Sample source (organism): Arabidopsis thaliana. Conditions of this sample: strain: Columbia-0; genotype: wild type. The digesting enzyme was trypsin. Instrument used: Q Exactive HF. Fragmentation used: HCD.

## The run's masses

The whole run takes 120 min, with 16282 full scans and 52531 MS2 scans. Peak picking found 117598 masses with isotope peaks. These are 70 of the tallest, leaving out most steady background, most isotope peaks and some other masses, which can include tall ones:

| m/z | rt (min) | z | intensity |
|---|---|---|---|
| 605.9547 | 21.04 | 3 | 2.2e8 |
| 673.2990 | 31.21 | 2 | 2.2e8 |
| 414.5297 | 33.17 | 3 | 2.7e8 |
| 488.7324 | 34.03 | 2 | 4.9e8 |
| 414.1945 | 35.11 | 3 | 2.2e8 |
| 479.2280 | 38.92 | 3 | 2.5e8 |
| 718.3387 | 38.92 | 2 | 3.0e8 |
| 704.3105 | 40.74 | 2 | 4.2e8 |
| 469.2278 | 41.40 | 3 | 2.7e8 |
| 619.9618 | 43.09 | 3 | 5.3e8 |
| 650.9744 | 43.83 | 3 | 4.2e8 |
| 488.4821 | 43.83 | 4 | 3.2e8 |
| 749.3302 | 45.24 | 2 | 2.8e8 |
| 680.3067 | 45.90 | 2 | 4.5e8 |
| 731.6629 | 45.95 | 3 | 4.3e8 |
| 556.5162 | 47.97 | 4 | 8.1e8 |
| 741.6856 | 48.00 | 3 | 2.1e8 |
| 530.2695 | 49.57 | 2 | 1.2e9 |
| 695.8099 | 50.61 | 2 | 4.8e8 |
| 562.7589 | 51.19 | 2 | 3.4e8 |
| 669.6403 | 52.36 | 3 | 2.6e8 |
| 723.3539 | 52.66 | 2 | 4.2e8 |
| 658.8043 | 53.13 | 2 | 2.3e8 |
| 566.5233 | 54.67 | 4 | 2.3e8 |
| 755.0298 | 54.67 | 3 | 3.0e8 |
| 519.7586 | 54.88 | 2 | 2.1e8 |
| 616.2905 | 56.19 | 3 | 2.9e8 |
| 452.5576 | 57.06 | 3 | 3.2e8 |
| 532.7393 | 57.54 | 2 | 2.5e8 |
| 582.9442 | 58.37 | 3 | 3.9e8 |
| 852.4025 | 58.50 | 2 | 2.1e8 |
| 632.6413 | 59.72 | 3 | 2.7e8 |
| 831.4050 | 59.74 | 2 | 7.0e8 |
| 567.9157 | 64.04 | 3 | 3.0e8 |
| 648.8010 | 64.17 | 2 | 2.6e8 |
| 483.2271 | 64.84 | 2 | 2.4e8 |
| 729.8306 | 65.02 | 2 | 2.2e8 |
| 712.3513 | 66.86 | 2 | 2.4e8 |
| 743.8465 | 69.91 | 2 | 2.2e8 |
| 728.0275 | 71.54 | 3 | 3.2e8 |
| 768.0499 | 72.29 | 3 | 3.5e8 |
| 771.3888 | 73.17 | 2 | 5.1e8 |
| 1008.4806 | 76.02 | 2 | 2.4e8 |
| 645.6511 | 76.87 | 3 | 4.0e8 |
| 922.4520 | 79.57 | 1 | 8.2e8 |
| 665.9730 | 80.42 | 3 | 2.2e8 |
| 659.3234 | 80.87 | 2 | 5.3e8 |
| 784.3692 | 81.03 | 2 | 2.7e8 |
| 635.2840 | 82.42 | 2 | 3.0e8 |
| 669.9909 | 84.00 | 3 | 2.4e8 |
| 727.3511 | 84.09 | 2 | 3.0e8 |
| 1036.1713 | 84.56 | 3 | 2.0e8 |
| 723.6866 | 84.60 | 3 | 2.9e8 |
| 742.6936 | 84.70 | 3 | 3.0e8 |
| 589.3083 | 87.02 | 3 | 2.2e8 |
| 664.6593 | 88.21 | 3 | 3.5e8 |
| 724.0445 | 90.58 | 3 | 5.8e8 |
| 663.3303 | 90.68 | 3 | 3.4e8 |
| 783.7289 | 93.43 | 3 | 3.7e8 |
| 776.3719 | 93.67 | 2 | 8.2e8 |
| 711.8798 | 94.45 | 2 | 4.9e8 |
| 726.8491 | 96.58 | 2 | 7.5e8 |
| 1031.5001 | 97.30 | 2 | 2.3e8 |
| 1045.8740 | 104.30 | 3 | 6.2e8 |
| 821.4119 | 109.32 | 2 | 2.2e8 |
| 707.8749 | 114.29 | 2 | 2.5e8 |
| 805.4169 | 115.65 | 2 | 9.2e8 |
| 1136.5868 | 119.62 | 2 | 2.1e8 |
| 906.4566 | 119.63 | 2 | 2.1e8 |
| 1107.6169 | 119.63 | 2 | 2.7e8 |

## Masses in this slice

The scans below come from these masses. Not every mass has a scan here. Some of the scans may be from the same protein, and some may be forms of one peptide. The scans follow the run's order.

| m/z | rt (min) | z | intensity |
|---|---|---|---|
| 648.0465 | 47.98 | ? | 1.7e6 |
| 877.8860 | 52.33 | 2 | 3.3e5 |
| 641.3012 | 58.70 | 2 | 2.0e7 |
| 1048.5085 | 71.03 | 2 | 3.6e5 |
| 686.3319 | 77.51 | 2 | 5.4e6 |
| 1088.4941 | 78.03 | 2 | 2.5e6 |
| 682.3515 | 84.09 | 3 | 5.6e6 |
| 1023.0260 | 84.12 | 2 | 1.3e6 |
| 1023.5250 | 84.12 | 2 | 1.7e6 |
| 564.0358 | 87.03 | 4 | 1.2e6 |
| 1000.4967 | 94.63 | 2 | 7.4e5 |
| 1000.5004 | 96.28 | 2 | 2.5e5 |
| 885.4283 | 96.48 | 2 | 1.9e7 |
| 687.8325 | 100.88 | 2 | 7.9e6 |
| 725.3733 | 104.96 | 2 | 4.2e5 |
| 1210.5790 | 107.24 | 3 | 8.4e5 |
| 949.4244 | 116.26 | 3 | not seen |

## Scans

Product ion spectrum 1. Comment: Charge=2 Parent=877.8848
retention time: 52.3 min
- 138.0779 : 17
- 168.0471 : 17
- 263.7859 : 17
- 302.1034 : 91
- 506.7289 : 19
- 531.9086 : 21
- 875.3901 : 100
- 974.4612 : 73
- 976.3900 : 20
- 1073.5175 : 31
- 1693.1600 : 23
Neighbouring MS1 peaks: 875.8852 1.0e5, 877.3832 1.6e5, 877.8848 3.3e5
Matched peaks: 875.3901 = y8, 974.4612 = y9 +V, 1073.5175 = y10 +V
Rank 1: SGNSDGYVVGENDDLGR selected as M+1
Confidence: 60%
Could also be: none of these (confidence 40%)

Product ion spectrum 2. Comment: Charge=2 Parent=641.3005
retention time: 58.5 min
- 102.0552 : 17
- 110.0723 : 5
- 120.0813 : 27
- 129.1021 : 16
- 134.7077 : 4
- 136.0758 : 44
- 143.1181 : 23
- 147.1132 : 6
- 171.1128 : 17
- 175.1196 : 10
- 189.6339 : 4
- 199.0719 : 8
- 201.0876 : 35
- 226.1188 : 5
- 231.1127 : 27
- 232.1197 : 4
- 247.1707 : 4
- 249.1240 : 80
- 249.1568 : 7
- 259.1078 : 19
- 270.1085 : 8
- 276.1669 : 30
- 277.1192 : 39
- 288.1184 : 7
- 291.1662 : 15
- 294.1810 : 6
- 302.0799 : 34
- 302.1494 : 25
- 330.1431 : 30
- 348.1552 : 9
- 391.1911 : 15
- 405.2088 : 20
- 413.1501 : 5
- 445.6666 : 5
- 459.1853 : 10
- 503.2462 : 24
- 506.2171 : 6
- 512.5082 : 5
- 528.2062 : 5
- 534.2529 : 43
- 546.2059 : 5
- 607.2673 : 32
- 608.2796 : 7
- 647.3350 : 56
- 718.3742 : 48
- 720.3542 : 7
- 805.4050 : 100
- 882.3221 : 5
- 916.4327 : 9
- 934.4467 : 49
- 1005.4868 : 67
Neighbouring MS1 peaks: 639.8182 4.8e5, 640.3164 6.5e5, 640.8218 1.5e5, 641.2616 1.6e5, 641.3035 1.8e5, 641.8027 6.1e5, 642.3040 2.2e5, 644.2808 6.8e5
Matched peaks: 175.1196 = y1 +R, 276.1669 = y2 +T, 405.2088 = y3 +E, 534.2529 = y4 +E, 647.3350 = y5 +L, 718.3742 = y6 +A, 805.4050 = y7 +S, 934.4467 = y8 +E, 1005.4868 = y9 +A, 503.2462 = y9²⁺, 277.1192 = b2 +EF, 348.1552 = b3 +A, 916.4327 = y8-H2O, 259.1078 = b2-H2O, 330.1431 = b3-H2O, 459.1853 = b4-H2O, 102.0552 = a1, 249.1240 = a2, 201.0876 = internal AE, 270.1085 = internal AES-H2O, 288.1184 = internal AES, 120.0813 = imm. F
Rank 1: EFAESALEETR
Confidence: 99%

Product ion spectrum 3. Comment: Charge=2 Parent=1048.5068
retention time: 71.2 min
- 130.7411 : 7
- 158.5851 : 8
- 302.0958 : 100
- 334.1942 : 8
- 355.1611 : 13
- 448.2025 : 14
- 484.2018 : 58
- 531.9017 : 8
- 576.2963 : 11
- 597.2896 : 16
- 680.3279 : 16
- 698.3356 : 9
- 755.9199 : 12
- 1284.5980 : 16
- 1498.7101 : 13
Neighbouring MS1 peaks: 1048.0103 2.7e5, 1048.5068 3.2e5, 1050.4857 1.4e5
Matched peaks: 355.1611 = b4, 484.2018 = b5 +E, 597.2896 = b6 +L
Rank 1: AGEPELDFESGKSFQRGGGK
Confidence: 40%
Could also be: none of these (confidence 60%)

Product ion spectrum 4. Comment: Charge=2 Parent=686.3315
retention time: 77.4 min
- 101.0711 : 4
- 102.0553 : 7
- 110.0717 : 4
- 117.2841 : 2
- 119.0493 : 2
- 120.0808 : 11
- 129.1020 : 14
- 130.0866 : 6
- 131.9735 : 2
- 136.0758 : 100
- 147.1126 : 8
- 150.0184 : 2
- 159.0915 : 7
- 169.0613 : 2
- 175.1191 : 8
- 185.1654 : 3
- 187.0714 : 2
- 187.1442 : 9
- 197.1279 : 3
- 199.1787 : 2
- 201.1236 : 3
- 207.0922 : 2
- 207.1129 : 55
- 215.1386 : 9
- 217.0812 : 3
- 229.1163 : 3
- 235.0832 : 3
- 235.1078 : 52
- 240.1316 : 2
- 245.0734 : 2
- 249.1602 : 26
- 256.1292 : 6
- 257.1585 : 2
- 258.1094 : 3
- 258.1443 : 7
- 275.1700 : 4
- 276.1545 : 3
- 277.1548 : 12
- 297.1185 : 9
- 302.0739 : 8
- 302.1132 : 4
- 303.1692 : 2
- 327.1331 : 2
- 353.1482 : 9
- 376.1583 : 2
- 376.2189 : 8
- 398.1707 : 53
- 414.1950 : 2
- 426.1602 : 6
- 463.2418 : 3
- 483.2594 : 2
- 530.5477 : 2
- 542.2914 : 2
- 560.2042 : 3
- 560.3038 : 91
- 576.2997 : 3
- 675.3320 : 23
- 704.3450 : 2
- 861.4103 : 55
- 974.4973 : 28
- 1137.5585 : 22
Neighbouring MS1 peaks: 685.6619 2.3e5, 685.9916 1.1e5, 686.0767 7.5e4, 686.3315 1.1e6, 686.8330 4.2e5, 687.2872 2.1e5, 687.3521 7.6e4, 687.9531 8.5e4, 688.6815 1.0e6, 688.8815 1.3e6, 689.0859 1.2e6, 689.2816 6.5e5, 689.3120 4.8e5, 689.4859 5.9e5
Matched peaks: 147.1126 = y1 +K, 275.1700 = y2 +Q, 376.2189 = y3 +T, 560.3038 = y5 +PS, 675.3320 = y6 +D, 861.4103 = y7 +W, 974.4973 = y8 +L, 1137.5585 = y9 +Y, 235.1078 = b2 +AY, 398.1707 = b3 +Y, 129.1020 = y1-H2O, 130.0866 = y1-NH3, 257.1585 = y2-H2O, 258.1443 = y2-NH3, 542.2914 = y5-H2O, 207.1129 = a2, 249.1602 = internal YL-CO, 277.1548 = internal YL, 302.1132 = internal WD, 327.1331 = internal YY, 414.1950 = internal PSTQ, 101.0711 = imm. Q, 136.0758 = imm. Y, 159.0915 = imm. W
Rank 1: AYYLWDPSTQK
Confidence: 99%

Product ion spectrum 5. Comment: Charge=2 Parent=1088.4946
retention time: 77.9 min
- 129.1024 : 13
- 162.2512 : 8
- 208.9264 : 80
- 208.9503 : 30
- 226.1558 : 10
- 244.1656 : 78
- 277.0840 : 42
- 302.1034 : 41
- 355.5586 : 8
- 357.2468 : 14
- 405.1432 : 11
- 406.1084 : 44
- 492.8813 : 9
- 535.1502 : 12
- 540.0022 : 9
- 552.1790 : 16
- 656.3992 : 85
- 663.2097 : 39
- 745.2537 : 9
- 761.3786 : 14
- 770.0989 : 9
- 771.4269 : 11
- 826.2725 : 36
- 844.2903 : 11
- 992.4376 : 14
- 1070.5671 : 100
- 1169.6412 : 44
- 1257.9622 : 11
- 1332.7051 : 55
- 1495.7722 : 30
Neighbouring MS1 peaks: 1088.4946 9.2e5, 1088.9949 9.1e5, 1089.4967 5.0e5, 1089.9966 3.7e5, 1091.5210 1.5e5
Matched peaks: 244.1656 = y2 +PK, 357.2468 = y3 +I, 656.3992 = y6 +PTT, 771.4269 = y7 +D, 1070.5671 = y10 +GEI, 1169.6412 = y11 +V, 1332.7051 = y12 +Y, 1495.7722 = y13 +Y, 277.0840 = b2 +EM[Oxidation], 844.2903 = b6, 129.1024 = y1-H2O, 226.1558 = y2-H2O, 406.1084 = b3-H2O, 535.1502 = b4-H2O, 663.2097 = b5-H2O, 826.2725 = b6-H2O, 405.1432 = internal M[Oxidation]EQ, 552.1790 = internal M[Oxidation]M[Oxidation]EQ
Rank 1: EM[Oxidation]M[Oxidation]EQYYVGEIDPTTIPK
Confidence: 99%

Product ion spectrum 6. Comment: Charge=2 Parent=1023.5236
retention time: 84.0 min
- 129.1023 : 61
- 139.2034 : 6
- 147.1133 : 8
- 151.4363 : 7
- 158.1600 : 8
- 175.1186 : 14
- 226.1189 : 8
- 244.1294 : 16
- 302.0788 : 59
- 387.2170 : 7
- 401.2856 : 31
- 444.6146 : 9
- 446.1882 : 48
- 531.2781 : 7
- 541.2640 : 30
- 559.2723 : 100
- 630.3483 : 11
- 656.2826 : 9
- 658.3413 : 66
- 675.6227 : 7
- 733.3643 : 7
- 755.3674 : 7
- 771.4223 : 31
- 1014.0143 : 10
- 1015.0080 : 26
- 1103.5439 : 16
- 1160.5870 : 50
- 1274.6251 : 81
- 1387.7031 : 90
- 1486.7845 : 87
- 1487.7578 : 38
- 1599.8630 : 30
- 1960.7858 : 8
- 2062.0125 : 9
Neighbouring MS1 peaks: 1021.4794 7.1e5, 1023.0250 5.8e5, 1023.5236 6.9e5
Matched peaks: 175.1186 = y1 +R, 401.2856 = y3 +LL, 1103.5439 = y9, 1160.5870 = y10 +G, 1274.6251 = y11 +N, 1387.7031 = y12 +I, 1486.7845 = y13 +V, 1599.8630 = y14 +I, 446.1882 = b4, 559.2723 = b5 +I, 658.3413 = b6 +V, 771.4223 = b7 +I, 541.2640 = b5-H2O, 531.2781 = a5, 630.3483 = a6, 1014.0143 = precursor-H2O²⁺, 244.1294 = internal DK
Rank 1: DSDKIVINGTEEEVDLLR selected as M+1
Confidence: 90%

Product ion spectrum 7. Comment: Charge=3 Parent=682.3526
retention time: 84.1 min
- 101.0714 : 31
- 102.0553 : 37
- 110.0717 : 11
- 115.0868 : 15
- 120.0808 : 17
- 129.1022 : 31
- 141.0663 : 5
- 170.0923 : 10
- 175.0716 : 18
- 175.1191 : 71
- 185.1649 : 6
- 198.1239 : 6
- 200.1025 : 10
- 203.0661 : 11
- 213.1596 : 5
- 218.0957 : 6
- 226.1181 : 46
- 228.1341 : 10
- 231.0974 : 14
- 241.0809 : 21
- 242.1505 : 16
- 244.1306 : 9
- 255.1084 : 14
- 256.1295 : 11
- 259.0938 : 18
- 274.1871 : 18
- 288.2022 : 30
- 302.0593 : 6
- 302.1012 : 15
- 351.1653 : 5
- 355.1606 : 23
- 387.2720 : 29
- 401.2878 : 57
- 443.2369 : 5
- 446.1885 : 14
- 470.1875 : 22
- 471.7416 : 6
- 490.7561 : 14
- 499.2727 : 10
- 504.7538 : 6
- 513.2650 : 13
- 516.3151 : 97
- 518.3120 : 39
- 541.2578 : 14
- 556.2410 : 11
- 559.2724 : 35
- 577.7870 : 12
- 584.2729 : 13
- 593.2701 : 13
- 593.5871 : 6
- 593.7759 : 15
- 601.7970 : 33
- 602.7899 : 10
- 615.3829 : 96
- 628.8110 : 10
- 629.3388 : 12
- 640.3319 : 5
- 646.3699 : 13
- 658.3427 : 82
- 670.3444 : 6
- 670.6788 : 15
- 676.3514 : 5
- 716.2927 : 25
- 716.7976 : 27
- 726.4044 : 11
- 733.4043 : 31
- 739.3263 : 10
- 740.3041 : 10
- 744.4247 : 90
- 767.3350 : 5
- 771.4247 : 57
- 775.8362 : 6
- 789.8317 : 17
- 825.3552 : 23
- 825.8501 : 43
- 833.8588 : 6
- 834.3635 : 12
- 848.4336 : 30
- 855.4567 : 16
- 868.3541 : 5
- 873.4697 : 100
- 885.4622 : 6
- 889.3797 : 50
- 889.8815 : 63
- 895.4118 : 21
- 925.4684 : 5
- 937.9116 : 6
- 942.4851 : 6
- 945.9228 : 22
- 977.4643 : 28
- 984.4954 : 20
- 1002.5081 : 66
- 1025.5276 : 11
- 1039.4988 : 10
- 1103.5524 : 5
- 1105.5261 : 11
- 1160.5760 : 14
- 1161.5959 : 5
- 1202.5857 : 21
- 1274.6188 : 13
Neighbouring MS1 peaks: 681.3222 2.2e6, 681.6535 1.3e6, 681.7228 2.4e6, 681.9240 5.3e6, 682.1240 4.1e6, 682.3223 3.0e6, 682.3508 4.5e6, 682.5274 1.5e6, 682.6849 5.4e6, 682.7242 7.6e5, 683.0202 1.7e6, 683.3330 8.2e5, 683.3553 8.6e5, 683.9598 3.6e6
Matched peaks: 175.1191 = y1 +R, 288.2022 = y2 +L, 401.2878 = y3 +L, 516.3151 = y4 +D, 615.3829 = y5 +V, 744.4247 = y6 +E, 873.4697 = y7 +E, 1002.5081 = y8 +E, 1103.5524 = y9 +T, 1160.5760 = y10 +G, 1274.6188 = y11 +N, 203.0661 = b2 +DS, 446.1885 = b4 +DK, 559.2724 = b5 +I, 658.3427 = b6 +V, 771.4247 = b7 +I, 885.4622 = b8 +N, 443.2369 = b8²⁺, 942.4851 = b9 +G, 471.7416 = b9²⁺, 726.4044 = y6-H2O, 855.4567 = y7-H2O, 984.4954 = y8-H2O, 628.8110 = y11-H2O²⁺, 541.2578 = b5-H2O, 640.3319 = b6-H2O, 925.4684 = b9-NH3, 1025.5276 = b10-H2O, 513.2650 = b10-H2O²⁺, 577.7870 = b11-H2O²⁺, 175.0716 = a2, 676.3514 = precursor-H2O³⁺, 185.1649 = internal IV-CO, 213.1596 = internal IV, 228.1341 = internal IN, 231.0974 = internal TE, 241.0809 = internal EE-H2O, 244.1306 = internal DK, 259.0938 = internal EE, 102.0553 = imm. E
Rank 1: DSDKIVINGTEEEVDLLR
Confidence: 99%

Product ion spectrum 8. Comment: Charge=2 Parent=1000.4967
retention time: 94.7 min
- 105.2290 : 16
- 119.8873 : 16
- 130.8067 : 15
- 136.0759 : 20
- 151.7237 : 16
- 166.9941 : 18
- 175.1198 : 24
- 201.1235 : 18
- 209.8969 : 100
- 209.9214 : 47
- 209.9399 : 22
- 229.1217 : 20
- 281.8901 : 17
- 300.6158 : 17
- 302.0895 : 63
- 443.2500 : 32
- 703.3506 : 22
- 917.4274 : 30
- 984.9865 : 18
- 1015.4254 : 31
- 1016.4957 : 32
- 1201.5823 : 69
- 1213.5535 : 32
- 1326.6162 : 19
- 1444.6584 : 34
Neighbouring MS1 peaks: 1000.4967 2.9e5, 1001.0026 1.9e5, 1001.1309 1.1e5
Matched peaks: 175.1198 = y1 +R, 703.3506 = y6, 917.4274 = y8 +DV, 1016.4957 = y9 +V, 1201.5823 = y12 +GGA, 1444.6584 = y14 +DQ, 443.2500 = b4
Rank 1: LTVEIDQGGAVDVNDDLAR
Confidence: 90%

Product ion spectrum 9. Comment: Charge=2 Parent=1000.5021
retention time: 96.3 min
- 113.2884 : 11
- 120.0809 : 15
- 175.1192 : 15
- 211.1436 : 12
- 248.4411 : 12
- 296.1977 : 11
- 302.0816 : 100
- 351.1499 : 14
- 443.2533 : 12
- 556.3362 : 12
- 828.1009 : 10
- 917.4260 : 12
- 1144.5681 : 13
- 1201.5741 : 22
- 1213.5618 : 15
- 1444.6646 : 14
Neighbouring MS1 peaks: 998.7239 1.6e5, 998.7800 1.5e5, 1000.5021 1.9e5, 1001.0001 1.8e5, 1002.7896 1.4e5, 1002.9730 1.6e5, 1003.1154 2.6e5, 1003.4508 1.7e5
The same precursor as scan 8, but 2 min later. Shared peaks include scan 8's b4, y1, y8, y12 and y14.
Matched peaks: 175.1192 = y1 +R, 917.4260 = y8, 1144.5681 = y11 +GAV, 1201.5741 = y12 +G, 1444.6646 = y14 +DQ, 443.2533 = b4, 556.3362 = b5 +I, 296.1977 = b3-H2O
Rank 1: LTVEIDQGGAVDVNDDLAR
Confidence: 90%

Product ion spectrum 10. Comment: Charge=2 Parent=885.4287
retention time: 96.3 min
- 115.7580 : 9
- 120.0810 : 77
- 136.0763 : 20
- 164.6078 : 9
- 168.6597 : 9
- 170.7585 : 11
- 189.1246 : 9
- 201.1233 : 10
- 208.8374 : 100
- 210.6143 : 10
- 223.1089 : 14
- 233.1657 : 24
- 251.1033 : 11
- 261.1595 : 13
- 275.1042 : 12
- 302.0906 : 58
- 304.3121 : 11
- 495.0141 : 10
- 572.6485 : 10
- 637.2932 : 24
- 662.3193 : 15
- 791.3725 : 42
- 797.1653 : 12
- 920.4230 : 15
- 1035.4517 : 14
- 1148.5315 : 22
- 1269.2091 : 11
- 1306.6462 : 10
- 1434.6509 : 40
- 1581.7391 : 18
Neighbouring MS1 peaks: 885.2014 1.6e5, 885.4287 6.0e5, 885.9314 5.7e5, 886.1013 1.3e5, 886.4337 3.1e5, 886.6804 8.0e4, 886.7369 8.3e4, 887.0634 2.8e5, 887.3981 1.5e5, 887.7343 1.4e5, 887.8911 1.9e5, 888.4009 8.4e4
Matched peaks: 189.1246 = y2 +IG, 251.1033 = b2 +SY, 637.2932 = b5 +ETR, 920.4230 = b7 +PW, 1035.4517 = b8 +D, 1148.5315 = b9 +L, 1434.6509 = b12 +TGQ, 1581.7391 = b13 +F, 791.3725 = b13²⁺, 223.1089 = a2, 233.1657 = internal FI-CO, 261.1595 = internal FI, 120.0810 = imm. F, 136.0763 = imm. Y
Rank 1: SYETRPWDLTGQFIG
Confidence: 99%

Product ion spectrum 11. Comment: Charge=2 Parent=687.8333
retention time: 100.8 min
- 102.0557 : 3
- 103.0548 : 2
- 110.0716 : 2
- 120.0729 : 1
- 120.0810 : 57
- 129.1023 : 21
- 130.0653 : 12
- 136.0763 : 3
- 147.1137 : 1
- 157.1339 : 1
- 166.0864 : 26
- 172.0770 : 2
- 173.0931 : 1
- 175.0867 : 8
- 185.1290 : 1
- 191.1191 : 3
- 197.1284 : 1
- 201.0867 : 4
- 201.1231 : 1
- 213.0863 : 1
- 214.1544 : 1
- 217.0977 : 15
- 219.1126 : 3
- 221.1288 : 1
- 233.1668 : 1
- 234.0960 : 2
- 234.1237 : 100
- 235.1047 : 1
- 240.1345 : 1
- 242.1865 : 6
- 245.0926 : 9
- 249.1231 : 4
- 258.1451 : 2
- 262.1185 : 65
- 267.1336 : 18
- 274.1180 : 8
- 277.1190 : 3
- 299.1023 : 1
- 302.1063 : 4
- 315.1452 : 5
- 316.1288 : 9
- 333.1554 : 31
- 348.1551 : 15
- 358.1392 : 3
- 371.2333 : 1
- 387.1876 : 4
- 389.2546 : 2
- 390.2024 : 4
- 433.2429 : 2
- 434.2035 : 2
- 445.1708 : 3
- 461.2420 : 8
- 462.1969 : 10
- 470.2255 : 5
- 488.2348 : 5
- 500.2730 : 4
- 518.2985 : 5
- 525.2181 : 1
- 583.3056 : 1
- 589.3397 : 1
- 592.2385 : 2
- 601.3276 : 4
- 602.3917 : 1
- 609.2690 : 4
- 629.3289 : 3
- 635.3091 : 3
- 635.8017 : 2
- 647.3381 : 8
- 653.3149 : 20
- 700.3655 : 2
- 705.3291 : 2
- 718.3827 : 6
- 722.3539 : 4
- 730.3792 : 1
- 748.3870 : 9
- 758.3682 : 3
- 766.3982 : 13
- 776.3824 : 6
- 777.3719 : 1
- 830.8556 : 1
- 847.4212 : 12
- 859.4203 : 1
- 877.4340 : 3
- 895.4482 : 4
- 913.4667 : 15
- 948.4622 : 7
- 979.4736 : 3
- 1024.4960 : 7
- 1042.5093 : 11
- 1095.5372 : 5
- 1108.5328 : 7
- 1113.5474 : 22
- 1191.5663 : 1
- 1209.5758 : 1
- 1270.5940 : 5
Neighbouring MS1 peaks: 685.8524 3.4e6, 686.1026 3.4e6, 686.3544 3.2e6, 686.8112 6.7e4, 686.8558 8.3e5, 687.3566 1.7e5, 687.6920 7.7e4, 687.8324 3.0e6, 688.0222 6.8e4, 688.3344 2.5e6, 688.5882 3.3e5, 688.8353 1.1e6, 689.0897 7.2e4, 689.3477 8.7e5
Matched peaks: 166.0864 = y1 +F, 267.1336 = y2 +T, 525.2181 = y4 +EE, 653.3149 = y5 +K, 766.3982 = y6 +L, 913.4667 = y7 +F, 1042.5093 = y8 +E, 1113.5474 = y9 +A, 262.1185 = b2 +NF, 333.1554 = b3 +A, 462.1969 = b4 +E, 609.2690 = b5 +F, 722.3539 = b6 +L, 1108.5328 = b9 +KEE, 1209.5758 = b10 +T, 249.1231 = y2-H2O, 635.3091 = y5-H2O, 748.3870 = y6-H2O, 895.4482 = y7-H2O, 1024.4960 = y8-H2O, 1095.5372 = y9-H2O, 245.0926 = b2-NH3, 315.1452 = b3-H2O, 316.1288 = b3-NH3, 445.1708 = b4-NH3, 592.2385 = b5-NH3, 705.3291 = b6-NH3, 1191.5663 = b10-H2O, 234.1237 = a2, 434.2035 = a4, 173.0931 = internal AE-CO, 191.1191 = internal FA-CO, 201.0867 = internal AE, 219.1126 = internal FA, 240.1345 = internal KE-H2O, 242.1865 = internal LK, 258.1451 = internal KE, 277.1190 = internal EF, 348.1551 = internal FAE, 387.1876 = internal KEE, 389.2546 = internal FLK, 390.2024 = internal EFL, 461.2420 = internal AEFL, 488.2348 = internal KEET, 500.2730 = internal LKEE, 518.2985 = internal EFLK, 102.0557 = imm. E, 120.0810 = imm. F
Rank 1: NFAEFLKEETF
Confidence: 99%

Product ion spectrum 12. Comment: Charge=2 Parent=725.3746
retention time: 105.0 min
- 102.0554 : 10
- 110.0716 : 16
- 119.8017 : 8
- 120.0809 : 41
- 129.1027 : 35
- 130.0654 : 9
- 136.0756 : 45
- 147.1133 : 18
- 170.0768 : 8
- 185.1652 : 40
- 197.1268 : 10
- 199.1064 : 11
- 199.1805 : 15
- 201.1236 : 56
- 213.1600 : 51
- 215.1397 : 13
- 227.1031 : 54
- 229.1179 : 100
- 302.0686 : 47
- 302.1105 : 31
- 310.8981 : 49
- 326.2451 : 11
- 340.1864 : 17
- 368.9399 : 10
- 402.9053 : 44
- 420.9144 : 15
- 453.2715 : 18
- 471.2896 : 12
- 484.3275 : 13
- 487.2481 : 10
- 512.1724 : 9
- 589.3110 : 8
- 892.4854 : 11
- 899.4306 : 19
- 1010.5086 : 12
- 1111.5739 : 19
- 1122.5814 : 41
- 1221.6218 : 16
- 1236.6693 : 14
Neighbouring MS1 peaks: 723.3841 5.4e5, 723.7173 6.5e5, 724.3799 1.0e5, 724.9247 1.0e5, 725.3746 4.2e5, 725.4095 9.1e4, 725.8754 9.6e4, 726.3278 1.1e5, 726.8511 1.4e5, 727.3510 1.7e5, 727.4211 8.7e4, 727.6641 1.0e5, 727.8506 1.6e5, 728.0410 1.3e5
Matched peaks: none made
Rank 1: unassigned

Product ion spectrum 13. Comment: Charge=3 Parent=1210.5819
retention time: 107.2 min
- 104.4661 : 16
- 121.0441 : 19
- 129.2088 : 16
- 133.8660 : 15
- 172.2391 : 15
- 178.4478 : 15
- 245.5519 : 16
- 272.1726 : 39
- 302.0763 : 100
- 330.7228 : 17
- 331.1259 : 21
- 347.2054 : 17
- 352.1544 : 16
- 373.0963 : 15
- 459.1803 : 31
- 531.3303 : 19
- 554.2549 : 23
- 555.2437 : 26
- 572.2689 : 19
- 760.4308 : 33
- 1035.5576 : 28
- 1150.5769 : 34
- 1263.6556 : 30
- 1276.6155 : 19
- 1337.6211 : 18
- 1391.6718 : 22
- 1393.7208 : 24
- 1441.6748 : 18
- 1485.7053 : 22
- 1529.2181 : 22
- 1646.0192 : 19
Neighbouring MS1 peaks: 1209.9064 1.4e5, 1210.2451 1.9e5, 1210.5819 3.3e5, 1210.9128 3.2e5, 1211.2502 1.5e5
Matched peaks: 347.2054 = y3 +TAR, 531.3303 = y5 +AL, 760.4308 = y7 +TQ, 1035.5576 = y9 +FQ, 1150.5769 = y10 +D, 1263.6556 = y11 +L, 459.1803 = b5, 572.2689 = b6 +I, 554.2549 = b6-H2O, 555.2437 = b6-NH3, 1441.6748 = b14-H2O, 331.1259 = internal TND
Rank 1: GATNDISGMEQILETM[Oxidation]KDEGVELDFQTQALTAR selected as M+2
Confidence: 40%
Could also be: GATNDISGM[Oxidation]EQILETMKDEGVELDFQTQALTAR selected as M+2 (confidence 35%); GATNDISGM[Oxidation]EQ[Deamidated]ILETMKDEGVELDFQTQALTAR selected as M+1 (confidence 10%)

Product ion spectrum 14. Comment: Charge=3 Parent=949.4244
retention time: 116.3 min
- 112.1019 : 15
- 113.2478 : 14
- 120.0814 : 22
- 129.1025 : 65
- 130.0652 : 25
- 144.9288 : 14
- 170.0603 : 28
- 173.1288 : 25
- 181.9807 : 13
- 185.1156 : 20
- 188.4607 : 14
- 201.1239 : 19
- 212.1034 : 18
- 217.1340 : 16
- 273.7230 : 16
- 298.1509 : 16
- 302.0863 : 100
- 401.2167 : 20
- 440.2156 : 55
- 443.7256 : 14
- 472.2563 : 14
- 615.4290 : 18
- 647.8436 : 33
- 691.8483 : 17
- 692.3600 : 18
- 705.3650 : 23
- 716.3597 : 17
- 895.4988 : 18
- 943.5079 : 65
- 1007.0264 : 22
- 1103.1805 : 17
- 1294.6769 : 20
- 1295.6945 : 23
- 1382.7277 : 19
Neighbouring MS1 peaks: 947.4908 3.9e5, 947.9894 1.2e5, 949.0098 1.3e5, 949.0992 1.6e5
Matched peaks: none made
Rank 1: no confident match

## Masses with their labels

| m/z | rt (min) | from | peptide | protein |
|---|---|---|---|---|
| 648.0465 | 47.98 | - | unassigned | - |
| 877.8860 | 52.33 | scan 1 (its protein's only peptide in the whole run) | SGNSDGYVVGENDDLGR selected as M+1 (uncertain) | PPH, if the peptide is right (rests on one peptide) |
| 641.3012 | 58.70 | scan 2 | EFAESALEETR | HY2 |
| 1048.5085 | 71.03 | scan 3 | AGEPELDFESGKSFQRGGGK (only a guess) | EBP2, if the peptide is right |
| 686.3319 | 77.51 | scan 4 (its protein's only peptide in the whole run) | AYYLWDPSTQK | At5g03970 (rests on one peptide) |
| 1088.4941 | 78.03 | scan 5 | EM[Oxidation]M[Oxidation]EQYYVGEIDPTTIPK | CYTB5-B |
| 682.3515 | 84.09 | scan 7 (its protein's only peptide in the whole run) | DSDKIVINGTEEEVDLLR | hypothetical protein (A0A654GCH3) (rests on one peptide) |
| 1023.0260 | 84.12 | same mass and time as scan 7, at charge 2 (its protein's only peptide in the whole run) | DSDKIVINGTEEEVDLLR | hypothetical protein (A0A654GCH3) (rests on one peptide) |
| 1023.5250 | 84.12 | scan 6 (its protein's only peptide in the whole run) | DSDKIVINGTEEEVDLLR selected as M+1 | hypothetical protein (A0A654GCH3) (rests on one peptide) |
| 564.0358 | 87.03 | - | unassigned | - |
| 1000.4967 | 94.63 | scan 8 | LTVEIDQGGAVDVNDDLAR | EBP2 |
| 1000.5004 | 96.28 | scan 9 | LTVEIDQGGAVDVNDDLAR | EBP2 |
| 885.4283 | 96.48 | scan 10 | SYETRPWDLTGQFIG | HY2 |
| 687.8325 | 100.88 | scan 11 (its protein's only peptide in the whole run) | NFAEFLKEETF | CXE1 (rests on one peptide) |
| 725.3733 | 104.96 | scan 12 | unassigned | - |
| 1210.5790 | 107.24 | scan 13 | GATNDISGMEQILETM[Oxidation]KDEGVELDFQTQALTAR selected as M+2 (modification uncertain) | At1g80270 |
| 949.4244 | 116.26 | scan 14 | unassigned | - |

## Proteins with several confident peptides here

- Scans 2 and 10: 2 peptides of Phytochromobilin:ferredoxin oxidoreductase, chloroplastic (HY2, Q9SR43). These scans cover residues 53-63 and 315-329 of its 329 residues.